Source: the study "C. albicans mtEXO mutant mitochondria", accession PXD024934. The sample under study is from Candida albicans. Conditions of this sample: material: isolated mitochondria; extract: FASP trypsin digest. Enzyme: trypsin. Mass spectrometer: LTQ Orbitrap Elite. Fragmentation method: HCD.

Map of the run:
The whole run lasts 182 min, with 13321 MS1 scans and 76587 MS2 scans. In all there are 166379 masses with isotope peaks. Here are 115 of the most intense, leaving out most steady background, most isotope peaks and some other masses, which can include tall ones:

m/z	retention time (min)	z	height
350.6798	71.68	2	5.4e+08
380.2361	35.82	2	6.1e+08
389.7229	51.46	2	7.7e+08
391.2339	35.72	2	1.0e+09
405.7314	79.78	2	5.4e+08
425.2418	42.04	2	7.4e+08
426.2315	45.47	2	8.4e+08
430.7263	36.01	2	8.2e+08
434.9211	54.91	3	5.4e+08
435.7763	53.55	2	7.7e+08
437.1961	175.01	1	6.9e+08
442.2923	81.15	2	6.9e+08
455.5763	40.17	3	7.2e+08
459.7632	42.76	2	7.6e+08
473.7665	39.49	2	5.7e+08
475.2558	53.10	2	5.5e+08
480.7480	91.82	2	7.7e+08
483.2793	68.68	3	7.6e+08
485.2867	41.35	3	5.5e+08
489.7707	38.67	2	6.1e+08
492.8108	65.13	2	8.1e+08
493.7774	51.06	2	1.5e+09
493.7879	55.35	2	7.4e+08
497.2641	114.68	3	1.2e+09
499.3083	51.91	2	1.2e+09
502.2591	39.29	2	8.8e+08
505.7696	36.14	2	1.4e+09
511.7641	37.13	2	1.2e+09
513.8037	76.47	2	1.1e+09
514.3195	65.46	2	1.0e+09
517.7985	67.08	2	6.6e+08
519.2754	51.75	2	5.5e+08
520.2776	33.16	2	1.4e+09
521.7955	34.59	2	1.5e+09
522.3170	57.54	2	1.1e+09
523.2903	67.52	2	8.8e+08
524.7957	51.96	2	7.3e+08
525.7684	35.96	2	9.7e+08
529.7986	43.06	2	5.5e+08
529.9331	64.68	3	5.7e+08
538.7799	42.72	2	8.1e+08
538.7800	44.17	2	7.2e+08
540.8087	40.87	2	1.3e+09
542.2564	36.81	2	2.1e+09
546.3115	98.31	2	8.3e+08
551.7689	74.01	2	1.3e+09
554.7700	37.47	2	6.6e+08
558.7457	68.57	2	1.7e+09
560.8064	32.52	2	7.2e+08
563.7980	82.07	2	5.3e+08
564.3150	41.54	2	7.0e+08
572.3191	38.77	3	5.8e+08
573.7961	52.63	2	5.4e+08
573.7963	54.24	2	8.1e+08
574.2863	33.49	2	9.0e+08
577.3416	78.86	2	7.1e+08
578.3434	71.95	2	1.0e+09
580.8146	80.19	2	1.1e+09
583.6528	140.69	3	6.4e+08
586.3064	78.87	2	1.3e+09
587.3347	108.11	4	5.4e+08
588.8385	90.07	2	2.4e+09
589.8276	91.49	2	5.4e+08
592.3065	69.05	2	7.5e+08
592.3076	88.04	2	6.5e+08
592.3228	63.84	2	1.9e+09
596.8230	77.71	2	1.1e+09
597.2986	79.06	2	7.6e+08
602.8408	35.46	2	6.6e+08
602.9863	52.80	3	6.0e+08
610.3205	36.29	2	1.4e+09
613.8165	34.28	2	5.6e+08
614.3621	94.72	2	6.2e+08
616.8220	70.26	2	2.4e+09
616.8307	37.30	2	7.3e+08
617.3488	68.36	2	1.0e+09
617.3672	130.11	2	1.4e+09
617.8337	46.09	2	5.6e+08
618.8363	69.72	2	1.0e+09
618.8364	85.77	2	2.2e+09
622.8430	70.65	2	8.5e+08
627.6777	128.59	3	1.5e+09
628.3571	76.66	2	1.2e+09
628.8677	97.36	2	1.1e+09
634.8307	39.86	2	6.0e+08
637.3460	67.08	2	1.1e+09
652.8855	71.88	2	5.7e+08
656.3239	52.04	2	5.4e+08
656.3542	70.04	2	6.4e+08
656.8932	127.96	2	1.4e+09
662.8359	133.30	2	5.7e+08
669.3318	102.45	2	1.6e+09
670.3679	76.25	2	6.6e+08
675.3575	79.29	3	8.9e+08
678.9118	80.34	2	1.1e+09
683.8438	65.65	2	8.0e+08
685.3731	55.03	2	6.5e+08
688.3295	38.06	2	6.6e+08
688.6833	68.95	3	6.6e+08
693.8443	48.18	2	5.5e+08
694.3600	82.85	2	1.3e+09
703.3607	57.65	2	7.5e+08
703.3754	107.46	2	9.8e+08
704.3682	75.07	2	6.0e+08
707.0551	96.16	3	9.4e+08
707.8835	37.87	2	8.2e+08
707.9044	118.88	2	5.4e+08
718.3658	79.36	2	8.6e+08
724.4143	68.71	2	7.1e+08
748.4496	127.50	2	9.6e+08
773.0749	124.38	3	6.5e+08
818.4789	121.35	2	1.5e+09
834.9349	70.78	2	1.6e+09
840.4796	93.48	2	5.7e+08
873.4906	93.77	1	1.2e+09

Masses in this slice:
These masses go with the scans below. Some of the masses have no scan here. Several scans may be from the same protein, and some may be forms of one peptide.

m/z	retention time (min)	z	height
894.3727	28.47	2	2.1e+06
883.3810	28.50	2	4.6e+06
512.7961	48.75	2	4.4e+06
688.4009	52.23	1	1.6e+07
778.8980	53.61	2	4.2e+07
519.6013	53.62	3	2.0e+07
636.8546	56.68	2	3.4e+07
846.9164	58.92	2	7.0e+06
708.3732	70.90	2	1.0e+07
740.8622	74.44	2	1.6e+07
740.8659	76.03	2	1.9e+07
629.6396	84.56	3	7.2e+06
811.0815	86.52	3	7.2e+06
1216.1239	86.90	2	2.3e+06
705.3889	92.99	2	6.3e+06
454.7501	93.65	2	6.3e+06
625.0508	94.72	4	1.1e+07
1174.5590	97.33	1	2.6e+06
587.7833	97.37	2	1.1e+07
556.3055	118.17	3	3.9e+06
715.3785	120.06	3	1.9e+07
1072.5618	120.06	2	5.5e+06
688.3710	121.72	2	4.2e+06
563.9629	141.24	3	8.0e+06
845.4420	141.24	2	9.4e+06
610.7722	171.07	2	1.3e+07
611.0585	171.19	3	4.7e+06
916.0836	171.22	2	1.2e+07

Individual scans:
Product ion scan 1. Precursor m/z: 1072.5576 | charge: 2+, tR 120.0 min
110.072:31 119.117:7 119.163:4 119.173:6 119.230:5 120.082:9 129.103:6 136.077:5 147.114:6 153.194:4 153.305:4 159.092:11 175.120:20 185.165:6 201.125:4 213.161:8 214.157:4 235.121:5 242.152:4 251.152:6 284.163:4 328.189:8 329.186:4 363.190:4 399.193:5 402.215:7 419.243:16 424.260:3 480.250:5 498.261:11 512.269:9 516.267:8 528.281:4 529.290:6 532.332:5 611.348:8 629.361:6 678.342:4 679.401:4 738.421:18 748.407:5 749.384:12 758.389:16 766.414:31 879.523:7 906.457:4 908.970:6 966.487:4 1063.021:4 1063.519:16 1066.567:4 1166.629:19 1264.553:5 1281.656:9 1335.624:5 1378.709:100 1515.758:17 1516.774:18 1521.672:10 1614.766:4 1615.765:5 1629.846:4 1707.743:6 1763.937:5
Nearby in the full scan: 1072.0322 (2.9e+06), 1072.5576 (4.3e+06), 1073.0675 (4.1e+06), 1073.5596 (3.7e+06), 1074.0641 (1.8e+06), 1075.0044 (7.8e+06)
Peak identities: y1 +R at 175.12, y3 +PF at 419.24, y4 +L at 532.33, y5 +F at 679.40, y7 +TV at 879.52, y10 +TGE at 1166.63, y11 +D at 1281.66, y12 +P at 1378.71, y13 +H at 1515.76, y13++ at 758.39, y16++ +STL at 908.97, y17++ +D at 966.49, b2 +VL at 213.16, b3 +D at 328.19, b5 +ST at 516.27, b6 +L at 629.36, b7 +H at 766.41, y3-NH3 at 402.22, y13-H2O++ at 749.38, b5-H2O at 498.26, b6-H2O at 611.35, b7-H2O at 748.41, a2 at 185.17, a7 at 738.42, int. TV at 201.13, int. HP at 235.12, int. LH at 251.15, immonium H at 110.07, immonium F at 120.08, y13 13C at 1516.77
Call: VLDSTLHPDTGETVFLPFR, 0.99
From: Sidoreflexin (CAALFM_C109470CA, Q5APF5)

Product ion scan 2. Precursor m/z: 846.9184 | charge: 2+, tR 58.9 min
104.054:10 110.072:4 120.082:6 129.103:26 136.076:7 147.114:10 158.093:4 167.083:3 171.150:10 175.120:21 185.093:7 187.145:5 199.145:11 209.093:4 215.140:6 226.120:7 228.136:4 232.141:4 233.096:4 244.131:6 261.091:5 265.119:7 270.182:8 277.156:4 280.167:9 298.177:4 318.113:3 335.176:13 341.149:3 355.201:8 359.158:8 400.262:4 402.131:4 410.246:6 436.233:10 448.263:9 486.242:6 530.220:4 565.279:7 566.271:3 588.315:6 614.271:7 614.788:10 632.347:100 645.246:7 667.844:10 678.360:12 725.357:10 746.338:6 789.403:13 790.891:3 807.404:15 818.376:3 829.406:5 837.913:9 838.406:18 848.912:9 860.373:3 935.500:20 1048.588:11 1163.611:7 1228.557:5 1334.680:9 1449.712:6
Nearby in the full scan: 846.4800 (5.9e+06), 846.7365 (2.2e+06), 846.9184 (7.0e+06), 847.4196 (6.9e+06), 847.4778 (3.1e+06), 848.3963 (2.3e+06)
Peak identities: y1 +R at 175.12, y3 +FN at 436.23, y4 +E at 565.28, y5 +L at 678.36, y6 +E at 807.40, y7 +K at 935.50, y8 +I at 1048.59, y9 +D at 1163.61, y11 +GN at 1334.68, y11++ at 667.84, y12 +D at 1449.71, y12++ at 725.36, y13++ +K at 789.40, b2 +DK at 244.13, b3 +D at 359.16, b5 +GN at 530.22, b6 +D at 645.25, y1-NH3 at 158.09, b2-H2O at 226.12, b3-H2O at 341.15, precursor-H2O++ at 837.91, precursor-NH3++ at 838.41, int. DGND at 402.13, immonium F at 120.08
Call: DKDGNDIKELEFNR, 0.99
From: Sidoreflexin (CAALFM_C109470CA, Q5APF5)

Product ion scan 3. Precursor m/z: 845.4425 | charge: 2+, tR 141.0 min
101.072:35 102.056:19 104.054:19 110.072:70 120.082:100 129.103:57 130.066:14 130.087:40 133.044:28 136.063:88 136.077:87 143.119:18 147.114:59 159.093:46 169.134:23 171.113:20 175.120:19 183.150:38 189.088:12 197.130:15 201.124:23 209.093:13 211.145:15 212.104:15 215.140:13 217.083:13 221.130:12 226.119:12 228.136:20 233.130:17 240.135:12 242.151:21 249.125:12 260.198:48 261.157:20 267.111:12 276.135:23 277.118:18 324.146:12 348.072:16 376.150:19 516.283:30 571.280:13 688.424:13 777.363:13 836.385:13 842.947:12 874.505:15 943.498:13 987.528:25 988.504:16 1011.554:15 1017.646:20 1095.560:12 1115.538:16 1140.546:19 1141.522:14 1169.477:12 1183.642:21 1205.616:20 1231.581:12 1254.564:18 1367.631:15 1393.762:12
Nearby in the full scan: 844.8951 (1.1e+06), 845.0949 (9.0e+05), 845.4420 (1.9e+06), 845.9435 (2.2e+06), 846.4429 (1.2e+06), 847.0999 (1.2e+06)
Peak identities: y1 +K at 147.11, y2 +L at 260.20, y6 at 688.42, y7 +W at 874.51, y8 +H at 1011.55, b8 at 1115.54, y1-H2O at 129.10, y1-NH3 at 130.09, immonium E at 102.06, immonium H at 110.07, immonium Y at 136.08, immonium W at 159.09
Call: WSEYLHWLVTDLK, 0.98
From: Tfs1p (TFS1, Q5A1M1)

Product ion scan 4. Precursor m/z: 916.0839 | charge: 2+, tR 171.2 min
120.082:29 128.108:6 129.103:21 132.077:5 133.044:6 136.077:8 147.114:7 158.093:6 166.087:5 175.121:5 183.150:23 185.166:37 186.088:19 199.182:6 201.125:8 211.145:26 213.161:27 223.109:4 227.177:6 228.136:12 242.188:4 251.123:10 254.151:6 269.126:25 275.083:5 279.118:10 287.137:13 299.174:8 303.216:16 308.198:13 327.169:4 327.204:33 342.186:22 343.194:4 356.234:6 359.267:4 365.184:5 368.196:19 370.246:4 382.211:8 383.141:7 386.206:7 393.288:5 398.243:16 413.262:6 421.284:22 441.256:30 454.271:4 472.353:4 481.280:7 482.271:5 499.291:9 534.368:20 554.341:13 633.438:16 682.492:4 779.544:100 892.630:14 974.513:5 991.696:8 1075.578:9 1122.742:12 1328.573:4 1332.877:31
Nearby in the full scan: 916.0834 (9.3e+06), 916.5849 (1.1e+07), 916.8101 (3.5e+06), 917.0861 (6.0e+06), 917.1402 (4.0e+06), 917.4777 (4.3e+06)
Peak identities: y1 +K at 147.11, y3 +LV at 359.27, y4 +I at 472.35, y6 +PL at 682.49, y7 +P at 779.54, y8 +I at 892.63, y9 +V at 991.70, y10 +M at 1122.74, y12 +PI at 1332.88, b2 +VI at 213.16, b3 +N at 327.20, b4 +A at 398.24, b5 +T at 499.29, y1-H2O at 129.10, b5-H2O at 481.28, a2 at 185.17, a4 at 370.25, int. NAT-H2O at 269.13, int. NAT at 287.14, int. INA at 299.17, int. IPP at 308.20, int. PIM at 342.19, int. IPPL at 421.28, int. PIMV at 441.26, int. PPLIL at 534.37, int. PIMVI at 554.34, int. PPLILV at 633.44
Call: VINATPIMVIPPLILVK, 0.99
From: Sidoreflexin (CAALFM_C109470CA, Q5APF5)

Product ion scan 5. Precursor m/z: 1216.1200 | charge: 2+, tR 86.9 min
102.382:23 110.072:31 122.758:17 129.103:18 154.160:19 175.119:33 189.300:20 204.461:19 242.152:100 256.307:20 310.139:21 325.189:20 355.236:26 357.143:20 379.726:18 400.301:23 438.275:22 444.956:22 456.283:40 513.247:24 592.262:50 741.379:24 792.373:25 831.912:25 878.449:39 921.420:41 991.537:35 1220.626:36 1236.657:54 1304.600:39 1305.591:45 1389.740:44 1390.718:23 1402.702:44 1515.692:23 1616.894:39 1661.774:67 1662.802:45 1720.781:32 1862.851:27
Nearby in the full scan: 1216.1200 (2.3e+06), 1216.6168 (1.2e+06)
Peak identities: y5 at 592.26, y7 +SI at 792.37, y8 +E at 921.42, y15 at 1661.77, y17 +NS at 1862.85, b2 +IQ at 242.15, b3 +L at 355.24, b4 +T at 456.28, y1-H2O at 129.10, b4-H2O at 438.28
Call: IQLTLNSPTEDGKIESISENDK, 0.90
From: Tfs1p (TFS1, Q5A1M1)

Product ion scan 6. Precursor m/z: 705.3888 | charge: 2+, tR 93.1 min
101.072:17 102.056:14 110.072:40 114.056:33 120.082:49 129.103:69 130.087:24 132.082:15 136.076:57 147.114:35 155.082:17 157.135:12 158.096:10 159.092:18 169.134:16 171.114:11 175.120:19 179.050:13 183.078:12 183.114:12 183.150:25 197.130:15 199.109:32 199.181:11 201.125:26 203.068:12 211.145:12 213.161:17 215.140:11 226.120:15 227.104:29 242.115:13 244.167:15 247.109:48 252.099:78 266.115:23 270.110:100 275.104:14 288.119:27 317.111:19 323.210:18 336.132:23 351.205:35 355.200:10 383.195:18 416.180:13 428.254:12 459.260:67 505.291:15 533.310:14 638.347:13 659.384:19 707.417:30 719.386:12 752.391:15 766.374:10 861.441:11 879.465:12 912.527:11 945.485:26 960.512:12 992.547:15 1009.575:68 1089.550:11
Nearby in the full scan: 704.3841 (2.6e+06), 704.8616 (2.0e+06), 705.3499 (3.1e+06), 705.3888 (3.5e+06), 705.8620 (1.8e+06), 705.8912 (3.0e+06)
Peak identities: y1 +K at 147.11, y4 +PQS at 459.26, y6 +SL at 659.38, y8++ +PV at 428.25, y9 +G at 912.53, y10 +P at 1009.58, y10++ at 505.29, b1 +(+42.01)-A at 114.06, b3 +SS at 288.12, y1-H2O at 129.10, y1-NH3 at 130.09, y10-NH3 at 992.55, b2-H2O at 183.08, b3-H2O at 270.11, b4-H2O at 383.20, int. PGPV at 351.21, int. SIPG at 355.20, immonium Q at 101.07
Call: (+42.01)-ASSIPGPVSLPQSK, 0.99
From: Sidoreflexin (CAALFM_C109470CA, Q5APF5)

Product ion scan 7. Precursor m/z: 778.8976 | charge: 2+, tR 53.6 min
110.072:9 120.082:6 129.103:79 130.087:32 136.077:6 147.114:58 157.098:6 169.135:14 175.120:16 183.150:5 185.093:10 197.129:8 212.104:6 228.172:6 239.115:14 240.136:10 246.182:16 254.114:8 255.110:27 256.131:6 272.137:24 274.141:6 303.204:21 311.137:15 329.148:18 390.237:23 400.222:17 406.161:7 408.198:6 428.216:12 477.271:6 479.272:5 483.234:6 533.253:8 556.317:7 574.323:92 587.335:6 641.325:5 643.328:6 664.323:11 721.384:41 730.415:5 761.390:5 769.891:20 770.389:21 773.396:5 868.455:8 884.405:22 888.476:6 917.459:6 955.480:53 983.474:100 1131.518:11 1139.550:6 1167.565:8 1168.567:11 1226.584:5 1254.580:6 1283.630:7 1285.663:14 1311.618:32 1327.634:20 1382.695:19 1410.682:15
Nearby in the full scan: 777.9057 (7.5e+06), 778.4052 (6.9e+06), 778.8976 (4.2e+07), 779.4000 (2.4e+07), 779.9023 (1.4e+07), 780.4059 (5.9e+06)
Peak identities: y1 +K at 147.11, y2 +V at 246.18, y3 +G at 303.20, y4 +S at 390.24, y5 +S at 477.27, y6 +P at 574.32, y8 +GV at 730.42, y10 +GT at 888.48, y13 +PNW at 1285.66, y13++ at 643.33, y14++ +R at 721.38, b2 +DR at 272.14, b4 +PN at 483.23, b8 at 884.41, b9 +V at 983.47, b11 +PS at 1167.57, b13 +SG at 1311.62, b14 +V at 1410.68, y1-H2O at 129.10, y1-NH3 at 130.09, y2-H2O at 228.17, y6-H2O at 556.32, b2-NH3 at 255.11, a9 at 955.48, a14 at 1382.70, precursor-H2O++ at 769.89, precursor-NH3++ at 770.39, int. GV at 157.10, int. VP-CO at 169.14, int. PS at 185.09, int. VP at 197.13, int. PN at 212.10, int. PSSG at 329.15, int. PSSGV at 428.22, b11 13C at 1168.57
Call: DRPNWGTGVPSSGVK, 0.99
From: Tfs1p (TFS1, Q5A1M1)

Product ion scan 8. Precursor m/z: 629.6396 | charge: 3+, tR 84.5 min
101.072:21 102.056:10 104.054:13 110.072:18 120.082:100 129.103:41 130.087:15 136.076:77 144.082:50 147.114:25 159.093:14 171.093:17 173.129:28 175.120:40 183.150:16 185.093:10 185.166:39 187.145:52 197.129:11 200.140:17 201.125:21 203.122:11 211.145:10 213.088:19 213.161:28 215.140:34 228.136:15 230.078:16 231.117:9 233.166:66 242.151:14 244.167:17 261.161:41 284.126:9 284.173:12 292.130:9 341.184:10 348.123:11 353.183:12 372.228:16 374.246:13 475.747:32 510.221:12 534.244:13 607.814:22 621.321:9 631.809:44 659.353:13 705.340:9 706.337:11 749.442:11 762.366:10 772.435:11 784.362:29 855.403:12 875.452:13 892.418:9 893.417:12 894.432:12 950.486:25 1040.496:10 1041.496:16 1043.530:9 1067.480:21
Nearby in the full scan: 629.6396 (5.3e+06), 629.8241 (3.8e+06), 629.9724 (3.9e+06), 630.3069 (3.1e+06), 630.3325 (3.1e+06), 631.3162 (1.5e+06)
Peak identities: y1 +K at 147.11, y2 +H at 284.17, y7 at 784.36, y8 +A at 855.40, y10 +PD at 1067.48, y10++ at 534.24, b2 +FI at 261.16, b3 +L at 374.25, y1-H2O at 129.10, y1-NH3 at 130.09, y5-NH3++ at 292.13, a2 at 233.17, int. PDA at 284.13, int. MTD at 348.12, immonium M at 104.05, immonium H at 110.07, immonium F at 120.08
Call: FILVMTDPDAPSNSDHK, 0.90
From: Tfs1p (TFS1, Q5A1M1)

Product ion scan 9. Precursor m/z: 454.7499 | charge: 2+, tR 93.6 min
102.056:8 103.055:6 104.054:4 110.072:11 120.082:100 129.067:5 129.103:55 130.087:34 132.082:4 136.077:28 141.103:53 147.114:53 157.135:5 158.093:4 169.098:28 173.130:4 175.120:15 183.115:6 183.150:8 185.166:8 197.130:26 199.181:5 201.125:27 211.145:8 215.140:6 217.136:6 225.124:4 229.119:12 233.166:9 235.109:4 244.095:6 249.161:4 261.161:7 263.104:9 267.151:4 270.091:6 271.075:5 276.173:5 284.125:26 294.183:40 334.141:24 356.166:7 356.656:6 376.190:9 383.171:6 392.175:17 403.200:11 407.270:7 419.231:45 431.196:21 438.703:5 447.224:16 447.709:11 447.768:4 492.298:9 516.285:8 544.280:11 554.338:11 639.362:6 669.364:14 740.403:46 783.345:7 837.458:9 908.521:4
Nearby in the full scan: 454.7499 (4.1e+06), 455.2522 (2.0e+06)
Peak identities: y1 +K at 147.11, y2 +F at 294.18, y3 +L at 407.27, y4 +F at 554.34, y5 +D at 669.36, y6 +A at 740.40, y7 +P at 837.46, y7++ at 419.23, b2 +AP at 169.10, y1-H2O at 129.10, y1-NH3 at 130.09, y2-H2O at 276.17, a2 at 141.10, int. FL-CO at 233.17, int. DF-CO at 235.11, int. FL at 261.16, int. DF at 263.10, int. PAD at 284.13, int. ADF at 334.14, int. DFL at 376.19, int. PADF at 431.20, int. ADFL at 447.22, int. PADFL at 544.28, immonium F at 120.08
Call: APADFLFK, 0.99
From: L-iditol 2-dehydrogenase (XYL2, A0A1D8PUB4)

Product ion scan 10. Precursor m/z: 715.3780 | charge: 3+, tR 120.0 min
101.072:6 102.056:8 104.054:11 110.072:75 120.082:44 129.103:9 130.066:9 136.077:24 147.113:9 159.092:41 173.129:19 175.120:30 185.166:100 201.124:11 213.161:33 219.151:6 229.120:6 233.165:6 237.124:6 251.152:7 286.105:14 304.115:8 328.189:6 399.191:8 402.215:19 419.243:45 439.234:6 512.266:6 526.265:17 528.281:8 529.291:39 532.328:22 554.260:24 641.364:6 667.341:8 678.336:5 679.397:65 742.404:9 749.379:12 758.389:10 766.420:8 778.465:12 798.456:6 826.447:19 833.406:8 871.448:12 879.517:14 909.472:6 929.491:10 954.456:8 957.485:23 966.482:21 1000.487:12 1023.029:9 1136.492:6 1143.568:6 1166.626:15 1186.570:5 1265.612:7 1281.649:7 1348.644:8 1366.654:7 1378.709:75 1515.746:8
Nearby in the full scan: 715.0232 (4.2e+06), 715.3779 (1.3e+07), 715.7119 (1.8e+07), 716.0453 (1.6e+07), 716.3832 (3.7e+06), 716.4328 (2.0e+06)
Same neutral mass as scan 1, at another charge and at about the same time. The peaks in common include scan 1's y4, y5, y7, y10, y11, y12, y13++ and y17++.
Peak identities: y1 +R at 175.12, y3 +PF at 419.24, y4 +L at 532.33, y5 +F at 679.40, y6 +V at 778.47, y7 +T at 879.52, y10 +TGE at 1166.63, y11 +D at 1281.65, y12 +P at 1378.71, y13++ +H at 758.39, y17++ at 966.48, y18++ +L at 1023.03, b2 +VL at 213.16, b3 +D at 328.19, b7 at 766.42, b12 at 1265.61, b13 +T at 1366.65, y3-NH3 at 402.22, y13-H2O++ at 749.38, y17-H2O++ at 957.49, b13-H2O at 1348.64, a2 at 185.17, int. TV-CO at 173.13, int. TV at 201.12, int. LD at 229.12, int. LH at 251.15, int. DST-H2O at 286.11, int. DST at 304.12, int. STLH at 439.23, immonium E at 102.06, immonium H at 110.07, immonium F at 120.08
Call: VLDSTLHPDTGETVFLPFR, 0.99
From: Sidoreflexin (CAALFM_C109470CA, Q5APF5)
Probable second peptide in the scan: RLEEIGQMWEENVPAWR, charge 3, m/z 715.02; its peaks: b4 at 528.28, y4 at 529.29, b5 at 641.36, y6 at 742.40, b7 at 826.45, y7 at 871.45, y8 at 1000.49, b9 at 1143.57, y9 at 1186.57

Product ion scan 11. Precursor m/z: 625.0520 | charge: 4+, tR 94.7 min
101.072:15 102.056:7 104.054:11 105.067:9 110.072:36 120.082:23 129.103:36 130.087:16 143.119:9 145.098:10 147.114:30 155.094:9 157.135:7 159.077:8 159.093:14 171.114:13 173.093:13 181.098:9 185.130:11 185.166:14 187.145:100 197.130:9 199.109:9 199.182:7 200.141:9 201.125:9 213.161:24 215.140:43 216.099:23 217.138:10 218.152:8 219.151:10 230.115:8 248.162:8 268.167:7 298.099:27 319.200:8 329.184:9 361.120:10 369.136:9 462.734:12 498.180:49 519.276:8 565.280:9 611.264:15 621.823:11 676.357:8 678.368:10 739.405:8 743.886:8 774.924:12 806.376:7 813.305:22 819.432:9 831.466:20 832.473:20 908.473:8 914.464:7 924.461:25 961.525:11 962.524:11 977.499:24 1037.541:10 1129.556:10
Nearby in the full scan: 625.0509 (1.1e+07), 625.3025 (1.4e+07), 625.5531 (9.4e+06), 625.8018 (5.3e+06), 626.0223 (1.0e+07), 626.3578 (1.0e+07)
Peak identities: y1 +K at 147.11, y2 +A at 218.15, y3 +T at 319.20, y6 +DIE at 676.36, y8 +TH at 914.46, y10 +NT at 1129.56, y10++ at 565.28, y11++ +L at 621.82, y12++ +L at 678.37, y13++ +M at 743.89, b2 +HC(+57.02) at 298.10, b3 +A at 369.14, b4 +E at 498.18, b5 +I at 611.26, y1-H2O at 129.10, y1-NH3 at 130.09, y2-H2O at 200.14, y2-NH3 at 201.13, int. LNT at 329.18, int. C(+57.02)AE at 361.12, immonium E at 102.06, immonium M at 104.05, immonium H at 110.07
Call: HC(+57.02)AEISDPTMLLNTTHDIETAK, 0.99
From: Sidoreflexin (CAALFM_C109470CA, Q5APF5)

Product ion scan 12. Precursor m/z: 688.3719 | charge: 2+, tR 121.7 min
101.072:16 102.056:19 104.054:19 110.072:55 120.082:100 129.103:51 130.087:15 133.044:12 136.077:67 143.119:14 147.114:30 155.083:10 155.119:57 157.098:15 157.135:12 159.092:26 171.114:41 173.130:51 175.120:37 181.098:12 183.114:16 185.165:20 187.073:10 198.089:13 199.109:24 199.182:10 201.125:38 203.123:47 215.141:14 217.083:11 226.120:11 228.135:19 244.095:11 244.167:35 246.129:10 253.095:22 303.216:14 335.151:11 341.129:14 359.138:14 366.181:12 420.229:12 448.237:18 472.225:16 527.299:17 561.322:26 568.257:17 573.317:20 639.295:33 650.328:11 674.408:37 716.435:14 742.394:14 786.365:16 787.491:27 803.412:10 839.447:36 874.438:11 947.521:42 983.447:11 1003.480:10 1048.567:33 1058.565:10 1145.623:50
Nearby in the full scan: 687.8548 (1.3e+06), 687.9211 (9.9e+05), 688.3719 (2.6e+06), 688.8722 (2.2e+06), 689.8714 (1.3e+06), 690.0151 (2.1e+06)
Peak identities: y1 +R at 175.12, y2 +C(+57.02) at 335.15, y3 +L at 448.24, y4 +L at 561.32, y5 +L at 674.41, y6 +L at 787.49, y7 +C(+57.02) at 947.52, y8 +T at 1048.57, y9 +P at 1145.62, y9++ at 573.32, a2 at 203.12, int. PTC(+57.02)-H2O at 341.13, int. PTC(+57.02) at 359.14, int. PTC(+57.02)L at 472.23, immonium M at 104.05, immonium C(cam) at 133.04
Call: VMPTC(+57.02)LLLLC(+57.02)R, 0.99
From: Tip41p (TIP41, A0A1D8PNZ9)

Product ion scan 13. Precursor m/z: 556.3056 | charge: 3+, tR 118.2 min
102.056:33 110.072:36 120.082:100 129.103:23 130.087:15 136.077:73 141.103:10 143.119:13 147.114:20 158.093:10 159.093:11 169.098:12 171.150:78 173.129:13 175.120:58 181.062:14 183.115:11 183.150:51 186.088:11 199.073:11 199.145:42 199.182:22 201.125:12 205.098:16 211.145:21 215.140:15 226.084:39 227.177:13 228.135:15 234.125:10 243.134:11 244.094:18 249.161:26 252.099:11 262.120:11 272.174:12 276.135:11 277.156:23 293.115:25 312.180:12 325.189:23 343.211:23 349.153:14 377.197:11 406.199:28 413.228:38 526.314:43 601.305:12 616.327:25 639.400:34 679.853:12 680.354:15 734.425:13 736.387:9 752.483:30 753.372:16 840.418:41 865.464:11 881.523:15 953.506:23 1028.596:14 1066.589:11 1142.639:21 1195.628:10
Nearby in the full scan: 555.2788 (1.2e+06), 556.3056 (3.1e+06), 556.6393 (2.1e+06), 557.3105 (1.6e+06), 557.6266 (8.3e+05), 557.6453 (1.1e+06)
Peak identities: y1 +R at 175.12, y2 +H at 312.18, y3 +T at 413.23, y4 +I at 526.31, y5 +L at 639.40, y6 +L at 752.48, y7 +E at 881.52, y8 +F at 1028.60, y9 +N at 1142.64, b2 +EN at 244.09, y1-NH3 at 158.09, b2-H2O at 226.08, a1 at 102.06, int. PIN at 325.19, int. PINFE at 601.31, immonium H at 110.07, immonium F at 120.08
Call: ENAPINFELLITHR, 0.99
From: L-iditol 2-dehydrogenase (XYL2, A0A1D8PUB4)

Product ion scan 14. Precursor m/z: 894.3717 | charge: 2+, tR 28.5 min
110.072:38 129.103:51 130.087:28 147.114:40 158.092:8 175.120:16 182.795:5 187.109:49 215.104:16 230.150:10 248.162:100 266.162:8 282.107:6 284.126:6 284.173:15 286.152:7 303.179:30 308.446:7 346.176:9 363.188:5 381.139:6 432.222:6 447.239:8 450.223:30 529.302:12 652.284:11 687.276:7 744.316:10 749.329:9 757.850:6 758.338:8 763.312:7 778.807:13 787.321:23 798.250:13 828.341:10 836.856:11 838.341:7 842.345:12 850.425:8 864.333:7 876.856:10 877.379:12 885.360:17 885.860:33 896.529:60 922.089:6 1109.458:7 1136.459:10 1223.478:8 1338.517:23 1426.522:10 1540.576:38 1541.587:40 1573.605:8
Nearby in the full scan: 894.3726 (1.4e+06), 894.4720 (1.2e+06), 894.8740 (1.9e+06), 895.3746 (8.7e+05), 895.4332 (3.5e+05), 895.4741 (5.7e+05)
Peak identities: y1 +K at 147.11, y2 +T at 248.16, y3 +D at 363.19, y4 +S at 450.22, y6 +SD at 652.28, y14++ at 787.32, y15++ +V at 836.86, b2 +DV at 215.10, b10 at 1136.46, b11 +S at 1223.48, b12 +D at 1338.52, b14 +SD at 1540.58, y1-H2O at 129.10, y1-NH3 at 130.09, y2-H2O at 230.15, y14-NH3++ at 778.81, y15-NH3++ at 828.34, b3-H2O at 284.13, a2 at 187.11, precursor-H2O++ at 885.36, precursor-NH3++ at 885.86, b14 13C at 1541.59
Call: DVSNNNNNLESDSDTK + a sodium ion in place of a proton (+21.982 Da) (site open), 0.90
From: Glycosylphosphatidylinositol anchor biosynthesis protein 11 (GPI11, Q5AFT2)

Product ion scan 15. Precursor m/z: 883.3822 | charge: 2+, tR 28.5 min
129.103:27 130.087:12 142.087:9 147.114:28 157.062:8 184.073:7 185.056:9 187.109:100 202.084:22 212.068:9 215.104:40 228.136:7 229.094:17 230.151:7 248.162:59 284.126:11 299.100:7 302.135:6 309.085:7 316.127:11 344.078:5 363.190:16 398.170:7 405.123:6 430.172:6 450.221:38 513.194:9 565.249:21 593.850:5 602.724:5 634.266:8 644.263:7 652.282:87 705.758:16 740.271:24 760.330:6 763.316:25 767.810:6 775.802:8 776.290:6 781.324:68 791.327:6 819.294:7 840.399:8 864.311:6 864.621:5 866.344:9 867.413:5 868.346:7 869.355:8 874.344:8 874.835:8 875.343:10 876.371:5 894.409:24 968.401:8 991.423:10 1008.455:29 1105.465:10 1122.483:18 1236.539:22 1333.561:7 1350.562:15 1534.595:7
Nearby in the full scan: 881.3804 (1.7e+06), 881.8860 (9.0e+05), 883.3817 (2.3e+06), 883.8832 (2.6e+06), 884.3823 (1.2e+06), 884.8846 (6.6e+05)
Compared with scan 14, the neutral mass is about 21.98 Da lighter. Shared peaks include that scan's b2, y1, y2, y3, y4 and y6.
Peak identities: y1 +K at 147.11, y2 +T at 248.16, y3 +D at 363.19, y4 +S at 450.22, y5 +D at 565.25, y6 +S at 652.28, y7 +E at 781.32, y8 +L at 894.41, y9 +N at 1008.46, y11 +NN at 1236.54, b2 +DV at 215.10, b3 +S at 302.14, b6 +NNN at 644.26, y1-H2O at 129.10, y1-NH3 at 130.09, y2-H2O at 230.15, y6-H2O at 634.27, y7-H2O at 763.32, y9-NH3 at 991.42, y10-NH3 at 1105.47, y12-NH3 at 1333.56, b3-H2O at 284.13, b4-H2O at 398.17, b5-NH3 at 513.19, a2 at 187.11, int. SN-H2O at 184.07, int. SN at 202.08, int. NL at 228.14, int. NN at 229.09, int. SNN at 316.13, int. SNNN at 430.17
Call: DVSNNNNNLESDSDTK, 0.99
From: Glycosylphosphatidylinositol anchor biosynthesis protein 11 (GPI11, Q5AFT2)

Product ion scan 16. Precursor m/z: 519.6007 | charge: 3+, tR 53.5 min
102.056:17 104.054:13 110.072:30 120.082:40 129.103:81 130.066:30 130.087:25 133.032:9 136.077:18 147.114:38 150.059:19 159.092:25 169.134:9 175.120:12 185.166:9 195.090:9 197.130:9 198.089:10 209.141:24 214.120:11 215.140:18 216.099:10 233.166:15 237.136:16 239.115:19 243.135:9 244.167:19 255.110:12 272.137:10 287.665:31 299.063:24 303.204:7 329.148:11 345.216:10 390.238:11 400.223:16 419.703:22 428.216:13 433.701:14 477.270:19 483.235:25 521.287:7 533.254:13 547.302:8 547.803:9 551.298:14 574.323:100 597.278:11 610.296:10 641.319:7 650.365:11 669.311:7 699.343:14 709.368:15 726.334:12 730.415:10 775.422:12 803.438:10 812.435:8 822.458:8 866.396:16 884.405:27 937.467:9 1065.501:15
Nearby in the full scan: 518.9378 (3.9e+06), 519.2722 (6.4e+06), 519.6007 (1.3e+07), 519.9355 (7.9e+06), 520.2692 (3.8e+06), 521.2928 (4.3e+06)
The same neutral mass as scan 7, at another charge and at about the same time. The peaks in common include scan 7's b4, b8, y1, y3, y4, y5, y6 and y8.
Peak identities: y1 +K at 147.11, y3 +GV at 303.20, y4 +S at 390.24, y5 +S at 477.27, y6 +P at 574.32, y6++ at 287.67, y8 +GV at 730.42, b2 +DR at 272.14, b4 +PN at 483.24, b5 +W at 669.31, b6 +G at 726.33, b8 +TG at 884.41, y1-H2O at 129.10, y1-NH3 at 130.09, b2-NH3 at 255.11, b8-H2O at 866.40, b8-H2O++ at 433.70, a5 at 641.32, int. GTG-H2O at 198.09, int. GTG at 216.10, int. PSSG at 329.15, int. PSSGV at 428.22, immonium W at 159.09
Call: DRPNWGTGVPSSGVK, 0.99
From: Tfs1p (TFS1, Q5A1M1)

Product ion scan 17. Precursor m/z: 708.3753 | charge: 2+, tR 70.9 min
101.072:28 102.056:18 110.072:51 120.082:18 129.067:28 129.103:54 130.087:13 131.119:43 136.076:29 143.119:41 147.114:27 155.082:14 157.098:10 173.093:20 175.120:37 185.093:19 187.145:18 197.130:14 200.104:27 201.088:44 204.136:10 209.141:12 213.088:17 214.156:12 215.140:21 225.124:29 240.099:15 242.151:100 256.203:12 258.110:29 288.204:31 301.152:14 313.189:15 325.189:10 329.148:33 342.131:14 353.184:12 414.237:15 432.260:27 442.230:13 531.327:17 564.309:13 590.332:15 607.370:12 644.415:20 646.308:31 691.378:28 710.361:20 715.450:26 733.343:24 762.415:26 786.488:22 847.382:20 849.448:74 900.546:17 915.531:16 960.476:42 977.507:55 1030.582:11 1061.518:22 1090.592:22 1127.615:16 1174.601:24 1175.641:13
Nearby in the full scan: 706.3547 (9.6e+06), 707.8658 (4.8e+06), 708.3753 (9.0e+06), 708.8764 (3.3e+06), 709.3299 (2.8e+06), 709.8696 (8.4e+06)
Peak identities: y1 +K at 147.11, y2 +G at 204.14, y6 at 646.31, y7 +S at 733.34, y8 +N at 847.38, y9 +L at 960.48, y10 +T at 1061.52, y11 +L at 1174.60, b2 +IQ at 242.15, y1-H2O at 129.10, y1-NH3 at 130.09, y3-H2O at 301.15, b2-NH3 at 225.12, a2 at 214.16, immonium Q at 101.07, immonium E at 102.06
Call: IQLTLNSPTEDGK, 0.99
From: Tfs1p (TFS1, Q5A1M1)

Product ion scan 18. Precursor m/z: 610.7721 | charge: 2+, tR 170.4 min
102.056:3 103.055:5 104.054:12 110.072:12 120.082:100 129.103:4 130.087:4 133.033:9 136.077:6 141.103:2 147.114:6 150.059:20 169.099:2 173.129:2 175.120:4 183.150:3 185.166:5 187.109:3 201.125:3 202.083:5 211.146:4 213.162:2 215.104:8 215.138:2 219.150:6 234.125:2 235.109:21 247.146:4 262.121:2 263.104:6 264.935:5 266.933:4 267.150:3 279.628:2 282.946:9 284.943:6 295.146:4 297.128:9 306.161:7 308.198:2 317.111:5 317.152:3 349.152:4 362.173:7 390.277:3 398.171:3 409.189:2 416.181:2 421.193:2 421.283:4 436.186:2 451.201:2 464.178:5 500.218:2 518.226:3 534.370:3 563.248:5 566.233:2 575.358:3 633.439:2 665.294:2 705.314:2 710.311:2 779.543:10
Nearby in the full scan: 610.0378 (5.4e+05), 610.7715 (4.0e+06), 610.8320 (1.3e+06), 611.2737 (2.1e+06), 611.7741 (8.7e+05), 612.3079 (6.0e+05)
Peak identities: -
Call: none found

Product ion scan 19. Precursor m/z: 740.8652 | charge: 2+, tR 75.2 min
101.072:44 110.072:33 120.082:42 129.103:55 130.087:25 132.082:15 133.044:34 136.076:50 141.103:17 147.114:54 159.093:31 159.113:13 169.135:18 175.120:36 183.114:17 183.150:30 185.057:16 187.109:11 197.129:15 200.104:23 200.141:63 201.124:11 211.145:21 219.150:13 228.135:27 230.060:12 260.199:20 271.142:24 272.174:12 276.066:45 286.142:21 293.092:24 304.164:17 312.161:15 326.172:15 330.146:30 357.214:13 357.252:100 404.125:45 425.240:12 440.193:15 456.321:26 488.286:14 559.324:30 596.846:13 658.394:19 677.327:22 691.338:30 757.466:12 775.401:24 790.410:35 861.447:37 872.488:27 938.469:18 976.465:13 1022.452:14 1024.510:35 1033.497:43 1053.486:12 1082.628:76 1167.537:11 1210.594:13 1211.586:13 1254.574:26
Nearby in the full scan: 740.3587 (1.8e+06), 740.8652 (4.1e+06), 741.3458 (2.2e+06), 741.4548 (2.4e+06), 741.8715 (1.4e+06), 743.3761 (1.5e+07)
Peak identities: y1 +R at 175.12, y7 at 691.34, y8 +V at 790.41, y9 +A at 861.45, y10 +Y at 1024.51, y11 +W at 1210.59, b2 +QA at 200.10, b3 +A at 271.14, b9 at 976.47, b4-NH3 at 440.19, a1 at 101.07, int. AVG at 228.14, int. VGE at 286.14, immonium Y at 136.08, immonium W at 159.09
Call: QAAWYAVGETAASR, 0.99
From: Sidoreflexin (CAALFM_C109470CA, Q5APF5)

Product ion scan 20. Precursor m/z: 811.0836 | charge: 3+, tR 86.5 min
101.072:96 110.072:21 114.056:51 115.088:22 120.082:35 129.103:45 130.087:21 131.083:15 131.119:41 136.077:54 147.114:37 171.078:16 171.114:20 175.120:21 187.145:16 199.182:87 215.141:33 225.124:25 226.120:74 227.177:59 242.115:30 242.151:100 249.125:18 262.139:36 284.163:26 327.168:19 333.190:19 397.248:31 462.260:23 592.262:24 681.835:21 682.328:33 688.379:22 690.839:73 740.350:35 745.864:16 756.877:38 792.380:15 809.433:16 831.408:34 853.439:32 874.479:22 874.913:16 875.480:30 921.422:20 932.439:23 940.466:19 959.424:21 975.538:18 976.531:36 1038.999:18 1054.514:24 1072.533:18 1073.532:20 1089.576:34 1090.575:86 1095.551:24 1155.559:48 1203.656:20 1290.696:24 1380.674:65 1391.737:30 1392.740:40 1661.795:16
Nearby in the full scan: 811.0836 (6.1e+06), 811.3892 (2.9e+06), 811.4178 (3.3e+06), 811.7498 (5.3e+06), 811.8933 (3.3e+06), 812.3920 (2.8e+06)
Same neutral mass as scan 5, at another charge and at about the same time. Shared peaks include that scan's b2, y5, y7, y8 and y15.
Peak identities: y1 +K at 147.11, y2 +D at 262.14, y5 +SEN at 592.26, y7 +SI at 792.38, y8 +E at 921.42, y15 at 1661.80, y15++ at 831.41, y16++ +S at 874.91, y19++ +TLN at 1039.00, y20++ +L at 1095.55, b2 +IQ at 242.15, y1-H2O at 129.10, y1-NH3 at 130.09, b2-NH3 at 225.12, immonium Q at 101.07
Call: IQLTLNSPTEDGKIESISENDK, 0.90
From: Tfs1p (TFS1, Q5A1M1)

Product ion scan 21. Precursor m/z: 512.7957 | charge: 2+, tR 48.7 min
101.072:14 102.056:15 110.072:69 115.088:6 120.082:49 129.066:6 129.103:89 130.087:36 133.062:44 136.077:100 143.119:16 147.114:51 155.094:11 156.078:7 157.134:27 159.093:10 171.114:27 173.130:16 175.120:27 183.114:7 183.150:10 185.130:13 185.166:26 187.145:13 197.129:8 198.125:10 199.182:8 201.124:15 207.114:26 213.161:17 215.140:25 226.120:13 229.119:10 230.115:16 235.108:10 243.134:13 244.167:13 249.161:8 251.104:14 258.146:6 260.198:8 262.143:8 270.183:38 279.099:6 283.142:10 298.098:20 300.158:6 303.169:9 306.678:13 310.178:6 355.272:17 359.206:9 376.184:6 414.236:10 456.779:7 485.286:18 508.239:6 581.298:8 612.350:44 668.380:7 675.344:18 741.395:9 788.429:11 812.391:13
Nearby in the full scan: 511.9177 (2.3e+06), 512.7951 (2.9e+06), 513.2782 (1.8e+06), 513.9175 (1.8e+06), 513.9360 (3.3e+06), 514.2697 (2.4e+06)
Peak identities: y1 +R at 175.12, y3 +PS at 359.21, y6 +PGV at 612.35, y6++ at 306.68, y7 +E at 741.40, b2 +VA at 171.11, a2 at 143.12, immonium E at 102.06
Call: VAIEPGVPSR, 0.90
From: L-iditol 2-dehydrogenase (XYL2, A0A1D8PUB4)

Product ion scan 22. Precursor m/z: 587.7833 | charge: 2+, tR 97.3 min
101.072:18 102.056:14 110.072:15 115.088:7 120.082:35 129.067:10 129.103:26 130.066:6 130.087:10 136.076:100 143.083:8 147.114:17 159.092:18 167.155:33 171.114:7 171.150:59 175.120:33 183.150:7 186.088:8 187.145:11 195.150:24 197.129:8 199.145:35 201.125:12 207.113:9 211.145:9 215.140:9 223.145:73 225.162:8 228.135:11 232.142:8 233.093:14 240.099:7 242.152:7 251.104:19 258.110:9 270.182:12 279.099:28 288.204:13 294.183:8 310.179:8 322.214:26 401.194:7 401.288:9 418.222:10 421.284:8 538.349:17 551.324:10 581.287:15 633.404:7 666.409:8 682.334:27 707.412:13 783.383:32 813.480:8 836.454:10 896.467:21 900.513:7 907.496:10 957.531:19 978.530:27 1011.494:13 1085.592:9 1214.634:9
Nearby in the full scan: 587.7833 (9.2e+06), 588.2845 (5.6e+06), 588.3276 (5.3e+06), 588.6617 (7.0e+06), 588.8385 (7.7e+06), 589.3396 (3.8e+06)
Peak identities: y1 +R at 175.12, y2 +G at 232.14, y3 +W at 418.22, y4 +Y at 581.29, y5 +T at 682.33, y6 +T at 783.38, y7 +L at 896.47, y8 +D at 1011.49, b2 +YD at 279.10, y3-NH3 at 401.19, a2 at 251.10, immonium Y at 136.08, immonium W at 159.09
Call: YDLTTYWGR, 0.99
From: Sidoreflexin (CAALFM_C109470CA, Q5APF5)

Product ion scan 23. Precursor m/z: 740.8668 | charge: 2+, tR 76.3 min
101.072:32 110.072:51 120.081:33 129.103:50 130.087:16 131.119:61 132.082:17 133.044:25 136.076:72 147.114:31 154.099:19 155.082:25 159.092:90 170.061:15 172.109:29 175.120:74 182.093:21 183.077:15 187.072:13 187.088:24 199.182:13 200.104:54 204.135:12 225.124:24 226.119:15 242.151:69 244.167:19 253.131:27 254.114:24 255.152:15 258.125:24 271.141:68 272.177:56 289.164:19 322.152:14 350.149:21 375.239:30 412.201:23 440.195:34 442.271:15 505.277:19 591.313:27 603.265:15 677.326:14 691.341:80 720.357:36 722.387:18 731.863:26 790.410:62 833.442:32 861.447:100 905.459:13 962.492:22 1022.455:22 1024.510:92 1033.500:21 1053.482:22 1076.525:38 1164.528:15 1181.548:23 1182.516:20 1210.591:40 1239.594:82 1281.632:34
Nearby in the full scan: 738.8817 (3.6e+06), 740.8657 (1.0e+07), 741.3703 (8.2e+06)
The same precursor as scan 19. Shared peaks include that scan's b2, b3, y1, y7, y8, y9, y10 and y11.
Peak identities: y1 +R at 175.12, y5 at 505.28, y7 +GE at 691.34, y8 +V at 790.41, y9 +A at 861.45, y10 +Y at 1024.51, y11 +W at 1210.59, y12 +A at 1281.63, b2 +QA at 200.10, b3 +A at 271.14, b2-H2O at 182.09, b2-NH3 at 183.08, b3-H2O at 253.13, b3-NH3 at 254.11, b4-NH3 at 440.20, b5-NH3 at 603.27, a1 at 101.07, a2 at 172.11, precursor-H2O++ at 731.86, int. GE at 187.07, int. AW at 258.13, int. WY at 350.15, immonium Y at 136.08, immonium W at 159.09
Call: QAAWYAVGETAASR, 0.99
From: Sidoreflexin (CAALFM_C109470CA, Q5APF5)

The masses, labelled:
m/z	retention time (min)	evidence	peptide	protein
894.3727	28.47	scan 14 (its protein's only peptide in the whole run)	DVSNNNNNLESDSDTK, carrying a sodium ion in place of a proton (+21.982 Da) at an undetermined site	GPI11 (rests on one peptide)
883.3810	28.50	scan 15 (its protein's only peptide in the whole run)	DVSNNNNNLESDSDTK	GPI11 (rests on one peptide)
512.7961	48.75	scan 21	VAIEPGVPSR	XYL2
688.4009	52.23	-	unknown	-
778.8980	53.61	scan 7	DRPNWGTGVPSSGVK	TFS1
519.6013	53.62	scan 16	DRPNWGTGVPSSGVK	TFS1
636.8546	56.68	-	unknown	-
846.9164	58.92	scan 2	DKDGNDIKELEFNR	Sidoreflexin (Q5APF5)
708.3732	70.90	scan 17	IQLTLNSPTEDGK	TFS1
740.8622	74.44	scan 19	QAAWYAVGETAASR	Sidoreflexin (Q5APF5)
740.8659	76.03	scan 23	QAAWYAVGETAASR	Sidoreflexin (Q5APF5)
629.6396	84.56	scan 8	FILVMTDPDAPSNSDHK	TFS1
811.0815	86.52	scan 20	IQLTLNSPTEDGKIESISENDK	TFS1
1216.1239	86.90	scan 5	IQLTLNSPTEDGKIESISENDK	TFS1
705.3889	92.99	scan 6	(+42.01)-ASSIPGPVSLPQSK	Sidoreflexin (Q5APF5)
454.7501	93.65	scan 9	APADFLFK	XYL2
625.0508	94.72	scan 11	HC(+57.02)AEISDPTMLLNTTHDIETAK	Sidoreflexin (Q5APF5)
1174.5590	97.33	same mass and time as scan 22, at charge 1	YDLTTYWGR	Sidoreflexin (Q5APF5)
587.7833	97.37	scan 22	YDLTTYWGR	Sidoreflexin (Q5APF5)
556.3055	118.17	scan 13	ENAPINFELLITHR	XYL2
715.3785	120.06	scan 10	VLDSTLHPDTGETVFLPFR	Sidoreflexin (Q5APF5)
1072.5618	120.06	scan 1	VLDSTLHPDTGETVFLPFR	Sidoreflexin (Q5APF5)
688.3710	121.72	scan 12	VMPTC(+57.02)LLLLC(+57.02)R	TIP41
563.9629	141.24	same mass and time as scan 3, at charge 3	WSEYLHWLVTDLK	TFS1
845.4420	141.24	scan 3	WSEYLHWLVTDLK	TFS1
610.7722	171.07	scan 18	unknown	-
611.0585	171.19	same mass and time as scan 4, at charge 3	VINATPIMVIPPLILVK	Sidoreflexin (Q5APF5)
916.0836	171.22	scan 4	VINATPIMVIPPLILVK	Sidoreflexin (Q5APF5)

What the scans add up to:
- Scans 1, 2, 4, 6, 10, 11, 19, 22 and 23: 7 peptides of Sidoreflexin (CAALFM_C109470CA, Q5APF5). These scans cover residues 2-24, 27-48, 72-90, 225-255 and 313-326 of its 328 residues.
- Scans 3, 5, 7, 8, 16, 17 and 20: 5 peptides of Tfs1p (TFS1, Q5A1M1). These scans cover residues 108-159 and 220-234 of its 259 residues.
- Scans 9, 13 and 21: 3 peptides of L-iditol 2-dehydrogenase (XYL2, A0A1D8PUB4). These scans cover residues 87-96, 137-144 and 319-332 of its 360 residues.